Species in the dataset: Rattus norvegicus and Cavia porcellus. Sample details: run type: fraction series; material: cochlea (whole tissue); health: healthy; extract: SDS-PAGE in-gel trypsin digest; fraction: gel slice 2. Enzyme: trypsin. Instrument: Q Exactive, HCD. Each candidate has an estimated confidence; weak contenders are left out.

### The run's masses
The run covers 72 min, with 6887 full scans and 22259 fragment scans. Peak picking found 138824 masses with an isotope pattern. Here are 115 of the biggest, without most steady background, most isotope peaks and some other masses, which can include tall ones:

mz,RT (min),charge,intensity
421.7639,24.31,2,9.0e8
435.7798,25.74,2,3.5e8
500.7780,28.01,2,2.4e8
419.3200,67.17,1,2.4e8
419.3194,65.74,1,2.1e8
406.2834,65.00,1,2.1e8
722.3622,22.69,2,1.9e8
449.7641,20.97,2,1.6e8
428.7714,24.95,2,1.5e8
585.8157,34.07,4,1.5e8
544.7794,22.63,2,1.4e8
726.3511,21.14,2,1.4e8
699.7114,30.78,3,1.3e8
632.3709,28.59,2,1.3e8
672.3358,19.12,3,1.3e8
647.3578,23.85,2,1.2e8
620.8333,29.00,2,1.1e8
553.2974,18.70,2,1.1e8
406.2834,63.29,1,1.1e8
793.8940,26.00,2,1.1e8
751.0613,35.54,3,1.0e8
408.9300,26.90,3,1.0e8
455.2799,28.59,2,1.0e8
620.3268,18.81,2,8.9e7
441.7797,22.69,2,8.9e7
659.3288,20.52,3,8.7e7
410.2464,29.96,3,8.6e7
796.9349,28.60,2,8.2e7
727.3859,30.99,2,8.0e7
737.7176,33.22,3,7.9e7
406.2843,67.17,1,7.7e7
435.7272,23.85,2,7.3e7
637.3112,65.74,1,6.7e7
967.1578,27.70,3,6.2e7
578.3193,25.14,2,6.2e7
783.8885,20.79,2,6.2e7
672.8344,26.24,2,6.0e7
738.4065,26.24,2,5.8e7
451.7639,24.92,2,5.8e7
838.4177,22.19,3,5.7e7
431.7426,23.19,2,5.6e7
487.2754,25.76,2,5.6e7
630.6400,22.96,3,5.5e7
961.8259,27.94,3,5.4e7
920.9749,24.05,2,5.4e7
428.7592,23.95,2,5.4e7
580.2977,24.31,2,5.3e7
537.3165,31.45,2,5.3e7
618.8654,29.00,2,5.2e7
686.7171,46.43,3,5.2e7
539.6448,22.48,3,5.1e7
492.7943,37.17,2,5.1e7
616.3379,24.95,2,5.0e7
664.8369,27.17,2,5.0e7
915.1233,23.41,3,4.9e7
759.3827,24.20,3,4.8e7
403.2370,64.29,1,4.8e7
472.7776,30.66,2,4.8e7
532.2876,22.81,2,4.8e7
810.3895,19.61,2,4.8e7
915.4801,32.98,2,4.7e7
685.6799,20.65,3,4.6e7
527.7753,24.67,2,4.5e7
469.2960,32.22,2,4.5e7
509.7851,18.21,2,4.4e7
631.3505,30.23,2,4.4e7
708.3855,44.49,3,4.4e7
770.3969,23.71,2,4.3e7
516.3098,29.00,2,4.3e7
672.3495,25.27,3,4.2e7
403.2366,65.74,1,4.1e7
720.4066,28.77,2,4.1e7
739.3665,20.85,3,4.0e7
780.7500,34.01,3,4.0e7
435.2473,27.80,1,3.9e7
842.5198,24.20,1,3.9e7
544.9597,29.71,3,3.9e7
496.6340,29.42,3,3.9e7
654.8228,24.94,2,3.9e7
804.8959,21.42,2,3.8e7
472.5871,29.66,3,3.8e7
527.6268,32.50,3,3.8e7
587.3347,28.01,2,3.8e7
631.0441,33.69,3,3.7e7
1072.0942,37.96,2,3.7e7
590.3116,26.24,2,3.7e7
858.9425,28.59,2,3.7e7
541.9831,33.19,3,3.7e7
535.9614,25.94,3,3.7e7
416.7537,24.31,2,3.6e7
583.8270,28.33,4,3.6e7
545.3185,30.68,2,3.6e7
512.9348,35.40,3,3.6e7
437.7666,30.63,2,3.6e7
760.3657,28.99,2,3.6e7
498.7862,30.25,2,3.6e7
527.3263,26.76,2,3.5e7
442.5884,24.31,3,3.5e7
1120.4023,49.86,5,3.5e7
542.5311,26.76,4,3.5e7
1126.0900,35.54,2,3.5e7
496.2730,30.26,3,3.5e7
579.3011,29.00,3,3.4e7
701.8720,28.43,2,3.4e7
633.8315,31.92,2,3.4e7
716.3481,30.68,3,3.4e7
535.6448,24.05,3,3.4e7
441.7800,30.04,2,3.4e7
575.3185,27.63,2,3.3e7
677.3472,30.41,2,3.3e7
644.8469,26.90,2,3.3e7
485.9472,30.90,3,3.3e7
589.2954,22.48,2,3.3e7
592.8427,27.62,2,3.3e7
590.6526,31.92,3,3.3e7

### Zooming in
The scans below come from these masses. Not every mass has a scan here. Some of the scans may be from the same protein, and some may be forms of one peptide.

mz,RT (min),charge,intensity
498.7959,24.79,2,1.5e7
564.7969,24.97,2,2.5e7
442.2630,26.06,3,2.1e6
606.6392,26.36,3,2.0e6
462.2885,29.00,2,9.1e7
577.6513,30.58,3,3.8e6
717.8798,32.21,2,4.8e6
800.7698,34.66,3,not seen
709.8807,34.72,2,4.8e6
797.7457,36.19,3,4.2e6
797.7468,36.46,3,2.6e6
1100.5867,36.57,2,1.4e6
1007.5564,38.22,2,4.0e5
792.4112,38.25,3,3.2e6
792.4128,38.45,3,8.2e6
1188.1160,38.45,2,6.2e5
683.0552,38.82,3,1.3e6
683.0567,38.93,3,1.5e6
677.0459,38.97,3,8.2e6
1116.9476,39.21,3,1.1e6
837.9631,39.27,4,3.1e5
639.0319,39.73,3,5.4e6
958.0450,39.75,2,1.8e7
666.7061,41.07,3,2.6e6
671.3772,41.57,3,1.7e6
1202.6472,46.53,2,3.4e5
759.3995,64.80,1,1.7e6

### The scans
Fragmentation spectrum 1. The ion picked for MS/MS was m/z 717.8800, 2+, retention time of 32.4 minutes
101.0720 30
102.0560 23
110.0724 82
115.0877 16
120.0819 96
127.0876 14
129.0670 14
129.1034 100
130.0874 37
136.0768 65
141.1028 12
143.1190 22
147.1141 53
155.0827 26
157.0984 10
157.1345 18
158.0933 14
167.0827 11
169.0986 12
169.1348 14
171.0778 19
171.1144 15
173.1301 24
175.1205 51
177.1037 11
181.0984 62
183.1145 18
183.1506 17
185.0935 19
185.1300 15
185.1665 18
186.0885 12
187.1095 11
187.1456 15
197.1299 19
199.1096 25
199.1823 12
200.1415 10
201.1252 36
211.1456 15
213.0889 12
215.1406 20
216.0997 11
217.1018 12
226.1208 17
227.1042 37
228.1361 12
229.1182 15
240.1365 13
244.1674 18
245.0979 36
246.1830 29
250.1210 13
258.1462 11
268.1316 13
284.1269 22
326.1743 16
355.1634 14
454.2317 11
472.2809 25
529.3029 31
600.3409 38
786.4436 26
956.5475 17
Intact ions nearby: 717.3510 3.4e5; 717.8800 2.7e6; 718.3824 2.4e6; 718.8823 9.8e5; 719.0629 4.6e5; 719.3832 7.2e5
Fragment matches: imm E (102.0560), imm F (120.0819), y1-H2O+ (129.1034), y1-NH3+ (130.0874), y1+ (147.1141), b2-CH4SO+ (181.0984), a2+ (217.1018), int(AGP) (226.1208), int(VAG) (228.1361), int(GIS-H2O) (240.1365), b2+ (245.0979), y2+ (246.1830), int(GIS) (258.1462), b3-CH4SO+ (268.1316), int(GPE) (284.1269), int(PEV) (326.1743), int(AGPE) (355.1634), y4+ (472.2809), y5+ (529.3029), y6+ (600.3409), y8+ (786.4436), y10+ (956.5475)
Best match: M[Oxidation]PSFGISVAGPEVK (0.99)
From: Periaxin (Prx, Q63425)

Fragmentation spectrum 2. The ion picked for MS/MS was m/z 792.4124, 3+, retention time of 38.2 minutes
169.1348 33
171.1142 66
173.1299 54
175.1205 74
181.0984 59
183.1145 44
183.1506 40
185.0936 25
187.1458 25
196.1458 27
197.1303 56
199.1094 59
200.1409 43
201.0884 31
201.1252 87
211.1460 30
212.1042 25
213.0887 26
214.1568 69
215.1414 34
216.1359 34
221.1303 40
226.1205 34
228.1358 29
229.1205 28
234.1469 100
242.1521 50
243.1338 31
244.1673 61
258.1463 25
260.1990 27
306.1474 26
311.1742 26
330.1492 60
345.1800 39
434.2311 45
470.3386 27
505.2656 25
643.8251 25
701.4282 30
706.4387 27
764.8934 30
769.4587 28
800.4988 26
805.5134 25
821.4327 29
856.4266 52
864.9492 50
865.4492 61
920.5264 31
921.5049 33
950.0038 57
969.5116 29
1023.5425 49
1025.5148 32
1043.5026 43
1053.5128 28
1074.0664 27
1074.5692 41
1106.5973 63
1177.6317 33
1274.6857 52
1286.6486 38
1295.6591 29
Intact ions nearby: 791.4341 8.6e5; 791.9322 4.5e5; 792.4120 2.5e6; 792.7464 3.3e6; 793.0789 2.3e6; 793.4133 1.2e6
Fragment matches: y2-H2O+ (216.1359), y2+ (234.1469), int(GLS) (258.1463), int(TFG) (306.1474), b3+ (330.1492), y3-H2O+ (345.1800), y4+ (434.2311), y5+ (505.2656), y13++ (643.8251), y15++ (764.8934), y16++ (821.4327), y17-NH3++ (856.4266), y17++ (864.9492), y17++ isotope (865.4492), y18++ (921.5049), y19++ (950.0038), y20++ (1023.5425), y11-H2O+ (1025.5148), y11+ (1043.5026), y21++ (1074.0664), y21++ isotope (1074.5692), y13+ (1286.6486)
Best match: MPTFGLSLLESRPSGPEAAAESK (0.99)
From: a variant or close relative of Periaxin (Prx, Q63425)

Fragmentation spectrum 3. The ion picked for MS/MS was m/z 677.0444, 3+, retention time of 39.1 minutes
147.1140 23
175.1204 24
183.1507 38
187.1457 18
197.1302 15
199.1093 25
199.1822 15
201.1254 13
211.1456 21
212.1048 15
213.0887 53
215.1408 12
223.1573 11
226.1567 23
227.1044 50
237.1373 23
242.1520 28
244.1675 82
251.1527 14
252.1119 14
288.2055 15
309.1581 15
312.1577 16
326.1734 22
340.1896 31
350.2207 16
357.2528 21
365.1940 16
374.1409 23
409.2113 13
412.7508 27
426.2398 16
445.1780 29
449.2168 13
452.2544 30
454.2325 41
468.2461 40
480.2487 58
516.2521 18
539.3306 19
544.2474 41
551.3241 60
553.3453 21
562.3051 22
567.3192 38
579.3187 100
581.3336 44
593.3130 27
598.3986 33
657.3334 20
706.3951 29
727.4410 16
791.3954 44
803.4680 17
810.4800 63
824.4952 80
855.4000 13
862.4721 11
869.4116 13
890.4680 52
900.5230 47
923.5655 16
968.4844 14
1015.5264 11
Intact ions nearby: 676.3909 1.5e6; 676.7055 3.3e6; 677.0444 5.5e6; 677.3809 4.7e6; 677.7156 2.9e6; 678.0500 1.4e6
Fragment matches: y1+ (147.1140), a2+ (183.1507), b2+ (211.1456), y2-H2O+ (226.1567), y2+ (244.1675), int(VPD) (312.1577), int(LPD) (326.1734), b3+ (340.1896), int(VHL) (350.2207), y3+ (357.2528), int(PEM[Oxidation]) (374.1409), int(PEM[Oxidation]A) (445.1780), int(PDVH) (449.2168), int(PDIQ) (454.2325), int(PEM[Oxidation]AV) (544.2474), int(PDVHL) (562.3051), int(PDIQL) (567.3192), y5+ (598.3986), b6+ (657.3334), y7+ (810.4800), b8+ (869.4116), y8+ (923.5655), b9+ (968.4844)
Best match: IPEM[Oxidation]AVPDVHLPDIQLPK at M+1 (0.95)
From: Periaxin (Prx, Q63425)

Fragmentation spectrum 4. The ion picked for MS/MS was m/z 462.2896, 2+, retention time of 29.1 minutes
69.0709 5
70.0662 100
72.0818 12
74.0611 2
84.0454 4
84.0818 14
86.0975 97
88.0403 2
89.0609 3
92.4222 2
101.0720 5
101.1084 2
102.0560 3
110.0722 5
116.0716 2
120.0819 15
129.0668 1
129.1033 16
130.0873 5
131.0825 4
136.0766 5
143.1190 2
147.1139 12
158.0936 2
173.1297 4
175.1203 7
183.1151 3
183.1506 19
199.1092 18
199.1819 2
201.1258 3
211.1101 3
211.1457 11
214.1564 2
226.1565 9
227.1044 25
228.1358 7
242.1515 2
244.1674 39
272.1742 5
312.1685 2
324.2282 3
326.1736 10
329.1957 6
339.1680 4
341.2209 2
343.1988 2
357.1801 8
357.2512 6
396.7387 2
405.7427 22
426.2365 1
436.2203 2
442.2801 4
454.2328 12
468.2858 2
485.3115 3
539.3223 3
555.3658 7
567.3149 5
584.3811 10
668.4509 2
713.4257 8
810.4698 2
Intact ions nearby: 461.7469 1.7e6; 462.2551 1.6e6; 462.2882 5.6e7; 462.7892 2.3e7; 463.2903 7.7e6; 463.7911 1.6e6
Fragment matches: imm P (70.0662), imm V (72.0818), imm E-H2O (84.0454), imm K-NH3 (84.0818), imm L/I (86.0975), imm Q (101.0720), imm K (101.1084), imm E (102.0560), y1-H2O+ (129.1033), y1-NH3+ (130.0873), y1+ (147.1139), a2+ (183.1506), int(PE-CO) (199.1092), b2+ (211.1457), int(QL-CO) (214.1564), y2-H2O+ (226.1565), int(PE) (227.1044), int(VQ) (228.1358), int(QL) (242.1515), y2+ (244.1674), int(PEV) (326.1736), int(EVQ-H2O) (339.1680), int(VQL) (341.2209), int(EVQ) (357.1801), y3+ (357.2512), y7-H2O++ (396.7387), y7++ (405.7427), int(PEVQ) (454.2328), y4-NH3+ (468.2858), y4+ (485.3115), a5+ (539.3223), b5+ (567.3149), y5+ (584.3811), y6+ (713.4257)
Best match: IPEVQLPK (0.50); or LPEVQLPK (0.50)
The sequence fits with Ile and with Leu.
From: Periaxin (Prx, Q63425)

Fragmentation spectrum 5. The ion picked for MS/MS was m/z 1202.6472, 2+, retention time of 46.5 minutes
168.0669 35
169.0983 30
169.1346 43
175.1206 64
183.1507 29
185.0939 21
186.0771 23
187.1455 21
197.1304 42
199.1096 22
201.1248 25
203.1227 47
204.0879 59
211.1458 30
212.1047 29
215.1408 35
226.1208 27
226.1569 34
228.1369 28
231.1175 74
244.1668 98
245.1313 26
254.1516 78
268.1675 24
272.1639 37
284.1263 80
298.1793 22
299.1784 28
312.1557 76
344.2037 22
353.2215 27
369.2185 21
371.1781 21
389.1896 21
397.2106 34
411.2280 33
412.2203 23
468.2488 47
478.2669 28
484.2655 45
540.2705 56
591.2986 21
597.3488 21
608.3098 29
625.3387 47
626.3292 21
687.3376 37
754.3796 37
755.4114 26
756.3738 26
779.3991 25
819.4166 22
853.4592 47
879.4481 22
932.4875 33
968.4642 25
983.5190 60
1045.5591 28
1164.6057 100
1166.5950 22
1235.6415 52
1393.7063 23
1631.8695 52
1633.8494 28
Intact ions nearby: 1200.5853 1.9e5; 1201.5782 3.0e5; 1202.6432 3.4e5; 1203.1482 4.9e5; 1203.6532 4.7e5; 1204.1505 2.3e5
Fragment matches: a2+ (203.1227), y2-H2O+ (226.1569), b2+ (231.1175), y2+ (244.1668), int(IGT-H2O) (254.1516), int(APV) (268.1675), int(IGT) (272.1639), int(PAD) (284.1263), int(PVD) (312.1557), b3+ (344.2037), int(LGTP) (369.2185), int(PADL) (397.2106), int(PVDV) (411.2280), int(PADLA) (468.2488), y4+ (478.2669), b5-H2O+ (484.2655), int(PVDVE) (540.2705), b6-H2O+ (597.3488), y5-NH3+ (608.3098), y5+ (625.3387), int(PVDVEF) (687.3376), y6+ (754.3796), b8-H2O+ (755.4114), y7+ (853.4592), y8+ (968.4642), y10+ (1164.6057), y11+ (1235.6415), y15+ (1631.8695)
Best match: MVIGTLGTPADLAPVDVEFSFPK (0.90)
From: Periaxin (Prx, Q63425)

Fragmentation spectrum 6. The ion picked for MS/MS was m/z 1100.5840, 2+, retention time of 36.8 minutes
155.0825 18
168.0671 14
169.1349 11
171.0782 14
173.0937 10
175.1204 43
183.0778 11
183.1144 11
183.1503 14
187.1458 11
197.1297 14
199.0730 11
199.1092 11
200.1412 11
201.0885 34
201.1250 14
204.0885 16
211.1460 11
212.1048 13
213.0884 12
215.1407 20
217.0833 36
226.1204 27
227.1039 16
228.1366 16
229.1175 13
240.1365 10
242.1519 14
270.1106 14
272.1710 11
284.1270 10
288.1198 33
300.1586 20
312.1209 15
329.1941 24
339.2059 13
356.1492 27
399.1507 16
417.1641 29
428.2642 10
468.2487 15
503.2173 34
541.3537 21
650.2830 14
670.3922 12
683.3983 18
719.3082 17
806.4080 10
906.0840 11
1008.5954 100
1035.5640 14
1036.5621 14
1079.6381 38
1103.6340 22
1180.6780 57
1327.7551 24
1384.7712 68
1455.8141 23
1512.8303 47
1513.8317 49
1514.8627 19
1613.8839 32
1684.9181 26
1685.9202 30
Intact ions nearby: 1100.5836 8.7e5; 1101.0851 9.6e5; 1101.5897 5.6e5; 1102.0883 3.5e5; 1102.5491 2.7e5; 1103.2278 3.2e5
Fragment matches: int(GP) (155.0825), int(AT) (173.0937), y1+ (175.1204), int(EA-H2O) (183.0778), b2-H2O+ (199.0730), int(EA) (201.0885), b2+ (217.0833), int(PQ) (226.1204), int(QI) (242.1519), b3-H2O+ (270.1106), y2+ (272.1710), b3+ (288.1198), int(AEV) (300.1586), y3+ (329.1941), int(PQI) (339.2059), b4-H2O+ (399.1507), b4+ (417.1641), y4+ (428.2642), int(PQIE) (468.2487), y5+ (541.3537), y6+ (670.3922), y9+ (1008.5954), y10+ (1079.6381), y11+ (1180.6780), y12+ (1327.7551), y13+ (1384.7712), y14+ (1455.8141), y15+ (1512.8303), y15+ isotope (1513.8317), y16+ (1613.8839), y17+ (1684.9181), y17+ isotope (1685.9202)
Best match: SEAEVATGAGFTAPQIELVGPR (0.99)
From: Periaxin (Prx, Q63425)

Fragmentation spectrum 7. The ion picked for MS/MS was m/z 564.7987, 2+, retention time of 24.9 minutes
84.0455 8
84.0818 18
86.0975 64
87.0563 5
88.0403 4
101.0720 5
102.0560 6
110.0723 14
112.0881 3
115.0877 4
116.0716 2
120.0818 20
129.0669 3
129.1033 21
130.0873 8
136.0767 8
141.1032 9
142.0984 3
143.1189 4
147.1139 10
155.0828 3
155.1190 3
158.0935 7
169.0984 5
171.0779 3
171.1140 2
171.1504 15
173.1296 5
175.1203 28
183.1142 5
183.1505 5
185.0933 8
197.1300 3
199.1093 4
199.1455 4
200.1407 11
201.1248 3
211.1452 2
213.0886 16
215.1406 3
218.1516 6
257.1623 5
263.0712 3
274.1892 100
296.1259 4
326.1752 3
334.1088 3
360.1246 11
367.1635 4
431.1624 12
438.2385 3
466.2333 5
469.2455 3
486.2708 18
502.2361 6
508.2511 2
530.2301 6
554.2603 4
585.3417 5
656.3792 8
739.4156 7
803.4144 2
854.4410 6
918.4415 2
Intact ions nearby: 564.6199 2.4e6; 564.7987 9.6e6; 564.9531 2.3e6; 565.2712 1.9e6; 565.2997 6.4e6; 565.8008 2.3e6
Fragment matches: imm L/I (86.0975), imm D (88.0403), imm R-NH3 (112.0881), int(AV-CO) (143.1189), y1-NH3+ (158.0935), int(AV) (171.1140), y1+ (175.1203), a2+ (183.1505), int(PD-CO) (185.0933), int(VP) (197.1300), b2+ (211.1452), int(PD) (213.0886), y2-NH3+ (257.1623), int(DM[Oxidation]) (263.0712), y2+ (274.1892), b3+ (326.1752), int(DM[Oxidation]A) (334.1088), int(PDM[Oxidation]) (360.1246), int(PDM[Oxidation]A) (431.1624), y4-NH3+ (469.2455), y4+ (486.2708), y9++ (508.2511), int(PDM[Oxidation]AV) (530.2301), y5+ (585.3417), y6+ (656.3792), y7-CH4SO+ (739.4156), y7+ (803.4144), y8-CH4SO+ (854.4410), y8+ (918.4415)
Best match: IPDM[Oxidation]AVPDVR (0.98)
From: Periaxin (Prx, Q63425)

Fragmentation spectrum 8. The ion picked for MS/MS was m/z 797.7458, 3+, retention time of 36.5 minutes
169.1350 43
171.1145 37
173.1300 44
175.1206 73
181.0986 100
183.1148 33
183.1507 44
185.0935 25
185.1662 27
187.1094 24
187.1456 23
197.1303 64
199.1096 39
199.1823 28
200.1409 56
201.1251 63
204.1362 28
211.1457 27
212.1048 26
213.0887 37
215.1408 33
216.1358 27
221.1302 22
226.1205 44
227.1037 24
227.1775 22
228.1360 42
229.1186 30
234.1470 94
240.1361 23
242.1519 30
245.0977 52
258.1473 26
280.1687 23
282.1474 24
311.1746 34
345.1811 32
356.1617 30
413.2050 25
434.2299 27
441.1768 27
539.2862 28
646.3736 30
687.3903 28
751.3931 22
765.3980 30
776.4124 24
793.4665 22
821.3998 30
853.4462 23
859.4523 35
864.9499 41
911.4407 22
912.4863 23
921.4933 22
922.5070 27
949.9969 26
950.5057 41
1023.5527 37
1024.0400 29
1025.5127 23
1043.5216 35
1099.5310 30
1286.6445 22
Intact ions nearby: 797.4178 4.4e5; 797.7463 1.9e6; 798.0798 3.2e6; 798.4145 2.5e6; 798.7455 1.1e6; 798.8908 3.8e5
Compared with scan 2, the neutral mass is about 16.00 Da heavier. The peaks in common include that scan's y2+, y4+, y13+, y17++, y18++ and y19++.
Fragment matches: b2-CH4SO+ (181.0986), y2-H2O+ (216.1358), y2+ (234.1470), b2+ (245.0977), b3-CH4SO+ (282.1474), y3-H2O+ (345.1811), y4+ (434.2299), parent-CH4SO+++ (776.4124), y17++ (864.9499), y18-H2O++ (912.4863), y18++ (921.4933), y19++ (949.9969), y19++ isotope (950.5057), y13+ (1286.6445)
Best match: M[Oxidation]PTFGLSLLESRPSGPEAAAESK (0.90)
From: a variant or close relative of Periaxin (Prx, Q63425)

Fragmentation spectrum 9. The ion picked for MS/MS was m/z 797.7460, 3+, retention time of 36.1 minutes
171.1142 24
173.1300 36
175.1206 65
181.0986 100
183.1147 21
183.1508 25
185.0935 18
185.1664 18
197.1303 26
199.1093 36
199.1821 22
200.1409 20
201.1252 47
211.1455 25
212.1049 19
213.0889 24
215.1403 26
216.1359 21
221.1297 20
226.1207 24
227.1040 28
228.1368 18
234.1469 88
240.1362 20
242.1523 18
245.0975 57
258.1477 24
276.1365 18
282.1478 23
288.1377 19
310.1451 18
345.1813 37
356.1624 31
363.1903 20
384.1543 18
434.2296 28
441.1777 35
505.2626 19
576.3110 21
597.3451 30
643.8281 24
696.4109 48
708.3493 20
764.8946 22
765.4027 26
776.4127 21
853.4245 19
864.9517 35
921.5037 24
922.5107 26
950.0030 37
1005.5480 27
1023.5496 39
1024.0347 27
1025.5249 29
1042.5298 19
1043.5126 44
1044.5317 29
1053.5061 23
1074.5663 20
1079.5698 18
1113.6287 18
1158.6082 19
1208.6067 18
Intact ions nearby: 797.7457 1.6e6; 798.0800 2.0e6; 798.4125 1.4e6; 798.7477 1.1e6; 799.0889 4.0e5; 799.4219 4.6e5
Same precursor as scan 8 and at about the same time. Recurring here: that scan's b2+, y2+, y4+, y17++, y18++ and y19++.
Fragment matches: b2-CH4SO+ (181.0986), y2-H2O+ (216.1359), y2+ (234.1469), int(GLS-H2O) (240.1362), b2+ (245.0975), int(GLS) (258.1477), b3-CH4SO+ (282.1478), y3-H2O+ (345.1813), y3+ (363.1903), y4+ (434.2296), y5+ (505.2626), y6+ (576.3110), y13++ (643.8281), y14++ (708.3493), y15++ (764.8946), y15++ isotope (765.4027), parent-CH4SO+++ (776.4127), y17++ (864.9517), y18++ (921.5037), y19++ (950.0030), y20++ (1023.5496), y11+ (1043.5126)
Best match: M[Oxidation]PTFGLSLLESRPSGPEAAAESK (0.99)
From: a variant or close relative of Periaxin (Prx, Q63425)
Another precursor seems to contribute: LRPTEVPETYYSFNYEALAK [z=3] - b5+ (597.3451), b6+ (696.4109), b8+ (922.5107), y9+ (1042.5298)

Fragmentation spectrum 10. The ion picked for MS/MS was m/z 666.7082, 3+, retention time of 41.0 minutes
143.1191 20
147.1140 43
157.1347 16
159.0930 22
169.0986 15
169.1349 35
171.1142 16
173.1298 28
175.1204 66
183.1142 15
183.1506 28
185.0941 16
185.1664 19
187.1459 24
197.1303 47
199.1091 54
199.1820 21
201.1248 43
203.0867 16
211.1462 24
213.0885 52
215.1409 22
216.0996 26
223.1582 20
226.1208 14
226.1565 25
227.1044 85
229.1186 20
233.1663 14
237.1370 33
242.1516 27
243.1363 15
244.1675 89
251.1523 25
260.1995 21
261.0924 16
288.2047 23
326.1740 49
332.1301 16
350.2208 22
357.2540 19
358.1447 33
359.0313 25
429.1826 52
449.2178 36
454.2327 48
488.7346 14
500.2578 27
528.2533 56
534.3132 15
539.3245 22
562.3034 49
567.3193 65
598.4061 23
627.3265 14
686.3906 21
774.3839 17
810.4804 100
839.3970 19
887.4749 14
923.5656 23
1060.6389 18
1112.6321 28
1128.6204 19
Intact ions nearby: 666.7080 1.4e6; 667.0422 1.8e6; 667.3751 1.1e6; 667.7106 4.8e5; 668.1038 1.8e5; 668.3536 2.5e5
Fragment matches: y1+ (147.1140), a2+ (169.1349), b2+ (197.1303), y2-H2O+ (226.1565), y2+ (244.1675), b3+ (326.1740), int(EMA) (332.1301), int(VHL) (350.2208), y3+ (357.2540), int(PEM) (358.1447), int(PEMA) (429.1826), int(PDVH) (449.2178), int(PDIQ) (454.2327), a5+ (500.2578), b5+ (528.2533), int(PDVHL) (562.3034), int(PDIQL) (567.3193), b6+ (627.3265), y12++ (686.3906), y7+ (810.4804), b8+ (839.3970), y8+ (923.5656)
Best match: VPEMAVPDVHLPDIQLPK (0.99)
From: Periaxin (Prx, Q63425)

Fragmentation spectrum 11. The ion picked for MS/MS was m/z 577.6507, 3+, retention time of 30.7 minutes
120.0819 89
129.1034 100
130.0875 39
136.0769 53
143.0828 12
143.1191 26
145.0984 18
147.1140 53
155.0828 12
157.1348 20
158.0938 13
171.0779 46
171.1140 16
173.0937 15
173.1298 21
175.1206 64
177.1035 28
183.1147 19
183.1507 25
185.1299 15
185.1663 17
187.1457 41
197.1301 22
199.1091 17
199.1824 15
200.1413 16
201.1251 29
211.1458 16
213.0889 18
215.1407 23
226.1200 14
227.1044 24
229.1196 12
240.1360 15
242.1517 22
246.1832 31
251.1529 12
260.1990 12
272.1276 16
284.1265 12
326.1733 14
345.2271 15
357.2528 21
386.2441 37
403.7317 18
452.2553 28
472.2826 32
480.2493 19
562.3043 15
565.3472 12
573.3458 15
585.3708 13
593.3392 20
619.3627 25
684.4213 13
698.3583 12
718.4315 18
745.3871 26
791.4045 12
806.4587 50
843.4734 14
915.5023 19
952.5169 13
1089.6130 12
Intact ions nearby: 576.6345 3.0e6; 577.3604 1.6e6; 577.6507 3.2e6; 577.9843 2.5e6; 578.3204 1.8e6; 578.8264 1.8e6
Fragment matches: y1-H2O+ (129.1034), y1-NH3+ (130.0875), y1+ (147.1140), a2+ (183.1507), b2+ (211.1458), y2+ (246.1832), y4+ (472.2826), y5+ (585.3708), y11-H2O++ (593.3392), b6+ (698.3583)
Best match: IPEM[Carbamidomethyl]AVPDVHLPEVK (0.15); or [Carbamidomethyl]-IPEMAVPDVHLPEVK (0.10); or IPE[Carbamidomethyl]MAVPDVHLPEVK (0.10)
The doubt is over which residue is modified.
From: Periaxin (Prx, Q63425), if the peptide is right

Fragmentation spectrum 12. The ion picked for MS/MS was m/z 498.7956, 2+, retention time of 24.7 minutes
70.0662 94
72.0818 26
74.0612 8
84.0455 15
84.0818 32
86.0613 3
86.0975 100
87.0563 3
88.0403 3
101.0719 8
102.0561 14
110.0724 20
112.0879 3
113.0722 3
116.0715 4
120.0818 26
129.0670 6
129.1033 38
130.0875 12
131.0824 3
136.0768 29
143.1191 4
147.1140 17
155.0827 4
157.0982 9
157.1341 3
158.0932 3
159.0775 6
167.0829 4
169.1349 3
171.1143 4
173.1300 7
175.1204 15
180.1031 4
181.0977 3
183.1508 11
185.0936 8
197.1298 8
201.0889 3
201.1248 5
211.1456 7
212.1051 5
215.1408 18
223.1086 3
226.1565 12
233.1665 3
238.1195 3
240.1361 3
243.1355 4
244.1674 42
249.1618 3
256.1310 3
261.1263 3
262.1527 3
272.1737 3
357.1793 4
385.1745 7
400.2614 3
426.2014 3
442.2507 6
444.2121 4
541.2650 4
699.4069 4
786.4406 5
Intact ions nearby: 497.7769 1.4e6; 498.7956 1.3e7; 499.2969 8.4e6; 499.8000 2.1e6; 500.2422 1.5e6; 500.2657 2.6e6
Fragment matches: imm P (70.0662), imm V (72.0818), imm E-H2O (84.0455), imm K-NH3 (84.0818), imm L/I (86.0975), imm E (102.0561), y1-H2O+ (129.1033), y1-NH3+ (130.0875), int(SA-CO) (131.0824), y1+ (147.1140), int(VG) (157.0982), int(SA) (159.0775), int(PS-H2O) (167.0829), int(VP-CO) (169.1349), a2+ (183.1508), int(PS) (185.0936), int(VP) (197.1298), int(AE) (201.0889), b2+ (211.1456), y2-H2O+ (226.1565), int(PSA-H2O) (238.1195), y2+ (244.1674), int(PSA) (256.1310), int(AEVG) (357.1793), int(PSAE) (385.1745), y4+ (400.2614), y9++ (442.2507), int(PSAEVG) (541.2650), y7+ (699.4069), y8+ (786.4406)
Best match: LPSAEVGVPK (0.99)
From: Periaxin (Prx, Q63425)

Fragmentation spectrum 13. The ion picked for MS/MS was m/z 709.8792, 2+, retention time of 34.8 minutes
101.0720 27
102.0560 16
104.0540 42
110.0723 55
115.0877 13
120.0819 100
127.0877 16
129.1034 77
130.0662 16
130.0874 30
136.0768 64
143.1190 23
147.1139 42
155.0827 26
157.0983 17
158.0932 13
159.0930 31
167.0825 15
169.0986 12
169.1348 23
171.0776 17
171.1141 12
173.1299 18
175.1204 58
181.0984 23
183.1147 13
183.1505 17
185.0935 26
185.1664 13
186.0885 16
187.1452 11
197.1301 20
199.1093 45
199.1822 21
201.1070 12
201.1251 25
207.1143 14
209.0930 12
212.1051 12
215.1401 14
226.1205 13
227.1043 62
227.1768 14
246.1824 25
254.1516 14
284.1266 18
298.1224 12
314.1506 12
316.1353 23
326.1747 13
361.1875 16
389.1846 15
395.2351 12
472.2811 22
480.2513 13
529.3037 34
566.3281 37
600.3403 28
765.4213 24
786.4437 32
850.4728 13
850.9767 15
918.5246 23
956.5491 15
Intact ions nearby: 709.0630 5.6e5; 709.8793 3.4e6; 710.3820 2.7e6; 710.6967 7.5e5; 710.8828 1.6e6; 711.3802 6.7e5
Against scan 1, this peptide measures about 16.00 Da lighter. Shared peaks include that scan's y1+, y2+, y4+, y5+, y6+, y8+ and y10+.
Fragment matches: imm E (102.0560), imm M (104.0540), imm F (120.0819), y1-H2O+ (129.1034), y1-NH3+ (130.0874), y1+ (147.1139), a2+ (201.1070), int(AGP) (226.1205), y2+ (246.1824), int(GPE) (284.1266), b3-H2O+ (298.1224), b3+ (316.1353), int(PEV) (326.1747), int(PSFG) (389.1846), y4+ (472.2811), y5+ (529.3037), y6+ (600.3403), y8+ (786.4437), y10+ (956.5491)
Best match: MPSFGISVAGPEVK (0.99)
From: Periaxin (Prx, Q63425)

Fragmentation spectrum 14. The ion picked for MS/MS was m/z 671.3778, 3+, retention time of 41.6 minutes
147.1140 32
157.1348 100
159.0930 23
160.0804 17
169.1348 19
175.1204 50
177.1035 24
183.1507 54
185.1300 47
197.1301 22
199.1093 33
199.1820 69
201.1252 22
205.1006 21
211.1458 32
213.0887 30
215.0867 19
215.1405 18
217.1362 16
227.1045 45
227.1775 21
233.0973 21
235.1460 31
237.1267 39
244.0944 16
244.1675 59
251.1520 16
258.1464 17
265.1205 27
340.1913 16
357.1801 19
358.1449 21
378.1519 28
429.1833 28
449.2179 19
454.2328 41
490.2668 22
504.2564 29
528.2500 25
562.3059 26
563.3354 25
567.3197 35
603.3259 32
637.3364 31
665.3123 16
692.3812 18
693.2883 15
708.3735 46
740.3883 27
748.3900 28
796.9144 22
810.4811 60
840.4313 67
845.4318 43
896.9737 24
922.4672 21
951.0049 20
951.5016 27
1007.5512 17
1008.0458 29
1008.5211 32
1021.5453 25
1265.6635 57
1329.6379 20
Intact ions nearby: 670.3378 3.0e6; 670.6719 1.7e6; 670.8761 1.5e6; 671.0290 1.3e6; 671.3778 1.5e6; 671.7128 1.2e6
Fragment matches: y1+ (147.1140), a2+ (183.1507), b2+ (211.1458), y2+ (244.1675), b3+ (340.1913), y7+ (810.4811)
Best match: IPEMAVPDVHLPDIQLPK (0.90)
From: Periaxin (Prx, Q63425)

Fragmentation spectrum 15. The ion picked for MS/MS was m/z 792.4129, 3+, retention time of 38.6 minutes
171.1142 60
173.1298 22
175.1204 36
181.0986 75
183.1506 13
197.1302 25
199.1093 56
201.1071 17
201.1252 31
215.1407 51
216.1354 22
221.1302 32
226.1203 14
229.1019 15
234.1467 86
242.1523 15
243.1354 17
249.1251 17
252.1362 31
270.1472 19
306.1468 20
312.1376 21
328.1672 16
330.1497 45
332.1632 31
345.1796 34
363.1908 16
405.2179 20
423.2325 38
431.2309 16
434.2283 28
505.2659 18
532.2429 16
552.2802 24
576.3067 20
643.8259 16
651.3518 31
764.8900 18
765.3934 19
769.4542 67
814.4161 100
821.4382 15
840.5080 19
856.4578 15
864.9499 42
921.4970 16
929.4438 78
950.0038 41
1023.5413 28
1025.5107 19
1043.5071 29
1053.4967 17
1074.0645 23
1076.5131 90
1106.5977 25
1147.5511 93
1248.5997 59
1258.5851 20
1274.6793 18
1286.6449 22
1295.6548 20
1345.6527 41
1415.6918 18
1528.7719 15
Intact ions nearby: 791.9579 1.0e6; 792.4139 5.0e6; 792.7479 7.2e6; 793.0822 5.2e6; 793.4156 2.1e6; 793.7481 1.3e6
Same precursor as scan 2 and at about the same time. Recurring here: scan 2's y13++, y15++, y16++, y17++, y18++, y19++, y20++ and y21++.
Fragment matches: a2+ (201.1071), y2-H2O+ (216.1354), b2+ (229.1019), y2+ (234.1467), int(TFG) (306.1468), b3-H2O+ (312.1376), b3+ (330.1497), y3-H2O+ (345.1796), y3+ (363.1908), int(FGLS) (405.2179), y4+ (434.2283), y5+ (505.2659), y6+ (576.3067), y13++ (643.8259), y15++ (764.8900), y15++ isotope (765.3934), y16++ (821.4382), y17++ (864.9499), y18++ (921.4970), y19++ (950.0038), y20++ (1023.5413), y11+ (1043.5071), y21++ (1074.0645), y13+ (1286.6449), y14+ (1415.6918), y15+ (1528.7719)
Best match: MPTFGLSLLESRPSGPEAAAESK (0.99)
From: a variant or close relative of Periaxin (Prx, Q63425)

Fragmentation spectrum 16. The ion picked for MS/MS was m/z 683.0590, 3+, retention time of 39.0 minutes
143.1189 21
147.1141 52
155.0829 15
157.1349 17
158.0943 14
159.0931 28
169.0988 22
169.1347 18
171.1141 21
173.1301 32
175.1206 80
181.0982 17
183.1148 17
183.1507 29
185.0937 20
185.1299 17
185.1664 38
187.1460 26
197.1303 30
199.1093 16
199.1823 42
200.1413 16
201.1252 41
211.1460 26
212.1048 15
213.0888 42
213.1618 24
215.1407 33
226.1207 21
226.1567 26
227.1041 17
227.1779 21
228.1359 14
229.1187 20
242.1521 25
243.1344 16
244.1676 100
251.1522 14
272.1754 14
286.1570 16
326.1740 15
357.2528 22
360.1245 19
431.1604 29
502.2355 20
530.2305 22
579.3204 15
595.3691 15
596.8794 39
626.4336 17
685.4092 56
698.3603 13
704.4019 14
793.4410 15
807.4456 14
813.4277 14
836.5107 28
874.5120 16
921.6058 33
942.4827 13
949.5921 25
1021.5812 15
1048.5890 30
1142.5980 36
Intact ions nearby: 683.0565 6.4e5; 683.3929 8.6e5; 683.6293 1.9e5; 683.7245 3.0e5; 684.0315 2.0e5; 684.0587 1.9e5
Fragment matches: y1+ (147.1141), a2+ (183.1507), b2+ (211.1460), y2-H2O+ (226.1567), y2+ (244.1676), b3+ (326.1740), y3+ (357.2528), b6-CH4SO+ (579.3204), y10++ (596.8794)
Best match: IPDM[Oxidation]AVPDVRLPELQLPK (0.90)
From: Periaxin (Prx, Q63425)

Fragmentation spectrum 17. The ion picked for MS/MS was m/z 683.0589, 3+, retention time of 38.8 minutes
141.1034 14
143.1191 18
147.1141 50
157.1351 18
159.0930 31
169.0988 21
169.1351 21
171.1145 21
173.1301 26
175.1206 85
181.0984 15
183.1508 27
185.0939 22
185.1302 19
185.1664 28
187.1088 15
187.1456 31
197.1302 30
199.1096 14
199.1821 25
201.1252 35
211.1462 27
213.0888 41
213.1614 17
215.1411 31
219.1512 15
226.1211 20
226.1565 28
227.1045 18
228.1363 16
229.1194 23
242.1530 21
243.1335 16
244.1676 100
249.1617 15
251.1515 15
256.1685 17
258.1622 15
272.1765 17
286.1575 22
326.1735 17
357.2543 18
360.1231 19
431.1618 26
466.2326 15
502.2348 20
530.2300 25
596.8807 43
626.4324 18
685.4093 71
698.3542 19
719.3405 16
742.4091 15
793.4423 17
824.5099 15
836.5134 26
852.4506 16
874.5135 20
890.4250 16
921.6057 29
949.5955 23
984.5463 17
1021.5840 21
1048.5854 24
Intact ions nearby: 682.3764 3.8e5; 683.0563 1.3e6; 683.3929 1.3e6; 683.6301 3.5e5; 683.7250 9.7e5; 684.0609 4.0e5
The same precursor as scan 16 and at about the same time. Shared peaks include scan 16's b2+, b3+, y1+, y2+, y3+ and y10++.
Fragment matches: y1+ (147.1141), a2+ (183.1508), b2+ (211.1462), y2-H2O+ (226.1565), y2+ (244.1676), b3+ (326.1735), y3+ (357.2543), y10++ (596.8807)
Best match: IPDM[Oxidation]AVPDVRLPELQLPK (0.90)
From: Periaxin (Prx, Q63425)

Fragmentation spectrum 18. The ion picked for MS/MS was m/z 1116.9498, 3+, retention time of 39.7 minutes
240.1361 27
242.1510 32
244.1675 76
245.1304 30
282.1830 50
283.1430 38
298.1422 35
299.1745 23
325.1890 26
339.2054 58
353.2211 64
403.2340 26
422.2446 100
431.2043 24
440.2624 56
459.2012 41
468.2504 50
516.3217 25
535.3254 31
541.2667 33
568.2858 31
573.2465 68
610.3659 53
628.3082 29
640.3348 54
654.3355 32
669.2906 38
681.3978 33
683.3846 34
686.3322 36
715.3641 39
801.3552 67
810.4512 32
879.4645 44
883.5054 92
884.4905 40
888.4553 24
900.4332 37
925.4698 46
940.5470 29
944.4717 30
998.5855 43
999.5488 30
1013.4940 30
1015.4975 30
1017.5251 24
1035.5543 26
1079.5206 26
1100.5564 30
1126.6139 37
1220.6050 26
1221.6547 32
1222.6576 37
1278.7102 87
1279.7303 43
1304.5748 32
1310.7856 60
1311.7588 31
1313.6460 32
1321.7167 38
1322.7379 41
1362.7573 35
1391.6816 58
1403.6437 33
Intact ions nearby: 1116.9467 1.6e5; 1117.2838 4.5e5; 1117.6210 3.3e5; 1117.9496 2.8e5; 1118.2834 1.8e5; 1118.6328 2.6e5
Fragment matches: y2+ (244.1675), int(GPQ) (283.1430), int(PQI) (339.2054), int(VGVP) (353.2211), int(PQIE) (468.2504), int(PSAEVG) (541.2667), y6-H2O+ (610.3659), y7-H2O+ (681.3978), b7+ (715.3641), y16++ (810.4512), y9+ (883.5054), b10+ (944.4717), b11+ (1015.4975), y25-H2O++ (1222.6576), y13+ (1278.7102), b15+ (1391.6816)
Best match: AKSEAEVATGAGFTAPQIELVGPQLPSAEVGVPK (0.60)
From: a variant or close relative of Periaxin (Prx, Q63425), if the peptide is right

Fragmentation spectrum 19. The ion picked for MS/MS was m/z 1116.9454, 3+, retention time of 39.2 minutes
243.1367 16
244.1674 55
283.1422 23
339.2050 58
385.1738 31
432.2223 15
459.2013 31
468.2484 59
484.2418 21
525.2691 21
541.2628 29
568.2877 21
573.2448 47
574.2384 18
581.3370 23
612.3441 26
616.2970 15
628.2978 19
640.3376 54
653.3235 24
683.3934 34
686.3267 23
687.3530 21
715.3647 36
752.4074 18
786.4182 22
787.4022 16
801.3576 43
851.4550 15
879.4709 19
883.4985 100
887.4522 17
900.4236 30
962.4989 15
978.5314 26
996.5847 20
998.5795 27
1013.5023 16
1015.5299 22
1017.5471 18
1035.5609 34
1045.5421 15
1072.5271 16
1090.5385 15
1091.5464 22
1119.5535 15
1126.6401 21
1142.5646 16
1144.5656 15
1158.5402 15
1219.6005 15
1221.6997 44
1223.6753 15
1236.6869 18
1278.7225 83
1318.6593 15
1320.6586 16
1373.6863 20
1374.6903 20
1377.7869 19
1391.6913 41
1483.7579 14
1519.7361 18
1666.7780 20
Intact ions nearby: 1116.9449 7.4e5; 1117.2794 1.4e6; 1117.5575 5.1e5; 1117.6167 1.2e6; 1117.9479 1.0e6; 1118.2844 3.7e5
Fragment matches: y2+ (244.1674), int(GPQ) (283.1422), int(PQI) (339.2050), int(PSAE) (385.1738), int(PQIE) (468.2484), int(PSAEV) (484.2418), int(PSAEVG) (541.2628), int(PQIEL) (581.3370), b6+ (616.2970), b15-H2O++ (687.3530), b7+ (715.3647), b8+ (786.4182), y9+ (883.4985), b9+ (887.4522), y10+ (996.5847), b11+ (1015.5299), b12+ (1072.5271), b13+ (1219.6005), y12+ (1221.6997), y13+ (1278.7225), b14+ (1320.6586), b15-H2O+ (1373.6863), b15-NH3+ (1374.6903), y14+ (1377.7869), b15+ (1391.6913)
Best match: AKSEAEVATGAGFTAPQIELVGPQLPSAEVGVPK (0.90)
From: a variant or close relative of Periaxin (Prx, Q63425)

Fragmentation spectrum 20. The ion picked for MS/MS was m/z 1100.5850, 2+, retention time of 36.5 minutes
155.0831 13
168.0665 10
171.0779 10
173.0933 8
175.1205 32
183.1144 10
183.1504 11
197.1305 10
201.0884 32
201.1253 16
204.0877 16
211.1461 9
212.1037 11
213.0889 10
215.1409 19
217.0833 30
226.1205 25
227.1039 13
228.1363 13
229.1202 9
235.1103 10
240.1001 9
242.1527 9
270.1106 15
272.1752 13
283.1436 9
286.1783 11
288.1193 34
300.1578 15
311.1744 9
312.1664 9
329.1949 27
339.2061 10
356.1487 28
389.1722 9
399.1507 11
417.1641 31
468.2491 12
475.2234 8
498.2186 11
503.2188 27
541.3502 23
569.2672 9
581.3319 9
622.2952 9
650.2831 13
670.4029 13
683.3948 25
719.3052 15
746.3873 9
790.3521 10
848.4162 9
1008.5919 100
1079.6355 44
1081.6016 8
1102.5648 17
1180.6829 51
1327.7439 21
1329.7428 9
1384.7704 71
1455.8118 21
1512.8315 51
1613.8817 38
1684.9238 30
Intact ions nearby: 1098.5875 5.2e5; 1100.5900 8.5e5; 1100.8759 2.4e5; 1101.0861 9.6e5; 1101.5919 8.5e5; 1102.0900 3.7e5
The same precursor as scan 6 and at about the same time. Recurring here: that scan's y10+, y11+, y12+, y13+, y14+, y15+, y16+ and y17+.
Fragment matches: int(GP) (155.0831), int(AT) (173.0933), y1+ (175.1205), int(EA) (201.0884), int(EV-CO) (201.1253), b2+ (217.0833), int(PQ) (226.1205), int(EV) (229.1202), int(QI) (242.1527), b3-H2O+ (270.1106), y2+ (272.1752), b3+ (288.1193), int(AEV) (300.1578), y3-NH3+ (312.1664), y3+ (329.1949), int(PQI) (339.2061), a4+ (389.1722), b4-H2O+ (399.1507), b4+ (417.1641), int(PQIE) (468.2491), b5-H2O+ (498.2186), y5+ (541.3502), b6-H2O+ (569.2672), int(PQIEL) (581.3319), y6+ (670.4029), y9+ (1008.5919), y10+ (1079.6355), y11+ (1180.6829), y12+ (1327.7439), y13+ (1384.7704), y14+ (1455.8118), y15+ (1512.8315), y16+ (1613.8817), y17+ (1684.9238)
Best match: SEAEVATGAGFTAPQIELVGPR (0.99)
From: Periaxin (Prx, Q63425)

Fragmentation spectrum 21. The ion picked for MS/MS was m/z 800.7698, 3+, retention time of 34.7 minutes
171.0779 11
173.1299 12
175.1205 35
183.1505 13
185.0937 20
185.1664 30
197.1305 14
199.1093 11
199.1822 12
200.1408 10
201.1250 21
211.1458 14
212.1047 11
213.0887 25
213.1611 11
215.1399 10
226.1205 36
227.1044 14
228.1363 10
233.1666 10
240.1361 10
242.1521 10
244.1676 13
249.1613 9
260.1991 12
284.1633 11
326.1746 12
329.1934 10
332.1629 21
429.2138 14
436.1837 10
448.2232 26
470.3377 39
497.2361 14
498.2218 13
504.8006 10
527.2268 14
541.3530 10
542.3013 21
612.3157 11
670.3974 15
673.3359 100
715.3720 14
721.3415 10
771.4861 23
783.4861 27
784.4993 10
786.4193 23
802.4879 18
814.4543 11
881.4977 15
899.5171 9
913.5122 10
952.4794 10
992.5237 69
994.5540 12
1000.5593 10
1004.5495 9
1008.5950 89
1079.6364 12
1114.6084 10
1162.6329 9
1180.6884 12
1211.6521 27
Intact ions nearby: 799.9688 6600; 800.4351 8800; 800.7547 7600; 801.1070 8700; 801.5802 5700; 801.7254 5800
Fragment matches: y1+ (175.1205), b2+ (200.1408), y3+ (329.1934), y9++ (504.8006), y5+ (541.3530), y6+ (670.3974), b7+ (715.3720), y7+ (783.4861), b8+ (786.4193), y20++ (992.5237), y9+ (1008.5950), y10+ (1079.6364), y11+ (1180.6884)
Best match: AKSEAEVATGAGFTAPQIELVGPR at M+1 (0.90)
From: Periaxin (Prx, Q63425)

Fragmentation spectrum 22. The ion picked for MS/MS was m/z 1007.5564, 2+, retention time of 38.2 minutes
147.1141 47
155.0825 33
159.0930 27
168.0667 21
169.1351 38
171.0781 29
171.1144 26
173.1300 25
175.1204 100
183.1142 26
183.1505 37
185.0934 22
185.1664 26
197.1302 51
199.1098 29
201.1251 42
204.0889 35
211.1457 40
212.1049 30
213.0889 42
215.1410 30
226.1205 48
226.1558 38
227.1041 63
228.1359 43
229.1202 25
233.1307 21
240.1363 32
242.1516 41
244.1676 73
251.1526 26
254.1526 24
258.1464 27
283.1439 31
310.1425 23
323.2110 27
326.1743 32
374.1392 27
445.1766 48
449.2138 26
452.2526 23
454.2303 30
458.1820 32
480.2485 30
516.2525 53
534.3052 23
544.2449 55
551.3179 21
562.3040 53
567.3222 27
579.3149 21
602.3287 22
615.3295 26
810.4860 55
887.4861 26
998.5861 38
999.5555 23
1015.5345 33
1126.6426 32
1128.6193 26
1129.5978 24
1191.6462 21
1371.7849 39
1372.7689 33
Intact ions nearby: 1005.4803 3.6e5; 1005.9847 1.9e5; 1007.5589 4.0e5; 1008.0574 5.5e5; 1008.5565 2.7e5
Relative to scan 10, the neutral mass is about 16.00 Da heavier. Shared peaks include scan 10's b2+, b3+, y1+, y2+ and y7+. Moved by the same mass: that scan's b5+ to 544.2449.
Fragment matches: y1+ (147.1141), a2+ (169.1351), b2+ (197.1302), y2-H2O+ (226.1558), y2+ (244.1676), b3+ (326.1743), b5-CH4SO+ (480.2485), a5+ (516.2525), b5+ (544.2449), b6-CH4SO+ (579.3149), y7+ (810.4860), y12+ (1371.7849)
Best match: VPEM[Oxidation]AVPDVHLPDIQLPK (0.90)
From: Periaxin (Prx, Q63425)

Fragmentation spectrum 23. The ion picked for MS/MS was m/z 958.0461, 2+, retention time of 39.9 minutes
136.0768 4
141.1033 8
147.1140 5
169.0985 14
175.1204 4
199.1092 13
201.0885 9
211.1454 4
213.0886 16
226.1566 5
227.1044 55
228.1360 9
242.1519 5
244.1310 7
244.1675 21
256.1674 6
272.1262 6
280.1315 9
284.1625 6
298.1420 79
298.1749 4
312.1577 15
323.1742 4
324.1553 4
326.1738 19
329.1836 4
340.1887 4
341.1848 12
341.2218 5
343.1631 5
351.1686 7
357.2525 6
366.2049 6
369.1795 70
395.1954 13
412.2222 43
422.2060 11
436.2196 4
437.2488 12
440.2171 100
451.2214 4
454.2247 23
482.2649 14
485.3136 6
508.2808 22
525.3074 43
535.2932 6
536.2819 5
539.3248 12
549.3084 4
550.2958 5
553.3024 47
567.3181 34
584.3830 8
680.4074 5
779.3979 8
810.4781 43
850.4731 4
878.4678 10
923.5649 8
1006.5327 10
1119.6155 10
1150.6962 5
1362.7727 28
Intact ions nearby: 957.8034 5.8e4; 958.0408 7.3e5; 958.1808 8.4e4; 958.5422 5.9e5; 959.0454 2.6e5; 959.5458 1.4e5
Fragment matches: a2+ (141.1033), y1+ (147.1140), b2+ (169.0985), int(PE-CO) (199.1092), int(EA) (201.0885), int(IP) (211.1454), int(PD) (213.0886), y2-H2O+ (226.1566), int(PE) (227.1044), int(VQ) (228.1360), int(QL) (242.1519), y2+ (244.1675), int(AAI) (256.1674), int(EAA) (272.1262), b3-H2O+ (280.1315), b3+ (298.1420), int(PDV) (312.1577), int(IPD) (326.1738), int(LPE) (340.1887), a4+ (341.1848), int(VQL) (341.2218), int(DVQ) (343.1631), b4-H2O+ (351.1686), y3+ (357.2525), b4+ (369.1795), a5+ (412.2222), b5-H2O+ (422.2060), b5+ (440.2171), int(PEAAI) (482.2649), y4+ (485.3136), a6+ (525.3074), b6-H2O+ (535.2932), b6+ (553.3024), int(PEVQL) (567.3181), y5+ (584.3830), y7+ (810.4781), y8+ (923.5649), y10+ (1150.6962), y12+ (1362.7727)
Best match: APEAAIPDVQLPEVQLPK (0.99)
From: Periaxin (Prx, Q63425)

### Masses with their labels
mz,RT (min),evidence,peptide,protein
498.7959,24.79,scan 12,LPSAEVGVPK,Prx
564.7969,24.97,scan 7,IPDM[Oxidation]AVPDVR,Prx
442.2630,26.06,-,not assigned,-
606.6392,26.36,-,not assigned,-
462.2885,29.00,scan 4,IPEVQLPK (I or L uncertain),Prx
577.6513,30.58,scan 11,IPEM[Carbamidomethyl]AVPDVHLPEVK (only a guess),"Prx, if the peptide is right"
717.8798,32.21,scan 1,M[Oxidation]PSFGISVAGPEVK,Prx
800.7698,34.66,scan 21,AKSEAEVATGAGFTAPQIELVGPR at M+1,Prx
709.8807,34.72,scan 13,MPSFGISVAGPEVK,Prx
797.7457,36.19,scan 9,M[Oxidation]PTFGLSLLESRPSGPEAAAESK,a variant or close relative of Prx
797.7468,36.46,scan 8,M[Oxidation]PTFGLSLLESRPSGPEAAAESK,a variant or close relative of Prx
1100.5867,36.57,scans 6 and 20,SEAEVATGAGFTAPQIELVGPR,Prx
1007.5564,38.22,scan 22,VPEM[Oxidation]AVPDVHLPDIQLPK,Prx
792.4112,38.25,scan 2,MPTFGLSLLESRPSGPEAAAESK,a variant or close relative of Prx
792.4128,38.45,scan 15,MPTFGLSLLESRPSGPEAAAESK,a variant or close relative of Prx
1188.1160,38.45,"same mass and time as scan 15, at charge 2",MPTFGLSLLESRPSGPEAAAESK,a variant or close relative of Prx
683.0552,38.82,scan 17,IPDM[Oxidation]AVPDVRLPELQLPK,Prx
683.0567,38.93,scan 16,IPDM[Oxidation]AVPDVRLPELQLPK,Prx
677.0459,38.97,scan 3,IPEM[Oxidation]AVPDVHLPDIQLPK at M+1,Prx
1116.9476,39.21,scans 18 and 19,AKSEAEVATGAGFTAPQIELVGPQLPSAEVGVPK,a variant or close relative of Prx
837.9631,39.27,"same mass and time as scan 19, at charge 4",AKSEAEVATGAGFTAPQIELVGPQLPSAEVGVPK,a variant or close relative of Prx
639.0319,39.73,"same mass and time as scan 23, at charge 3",APEAAIPDVQLPEVQLPK,Prx
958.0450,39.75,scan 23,APEAAIPDVQLPEVQLPK,Prx
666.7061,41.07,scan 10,VPEMAVPDVHLPDIQLPK,Prx
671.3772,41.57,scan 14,IPEMAVPDVHLPDIQLPK,Prx
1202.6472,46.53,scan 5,MVIGTLGTPADLAPVDVEFSFPK,Prx
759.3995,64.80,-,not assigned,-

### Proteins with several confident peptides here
- Scans 1, 2, 3, 4, 5, 6, 7, 8, 9, 10, 12, 13, 14, 15, 16, 17, 19, 20, 21, 22 and 23: 13 peptides of Periaxin (Prx, Q63425) or of its close relatives. Scans 11 and 18 may belong here too.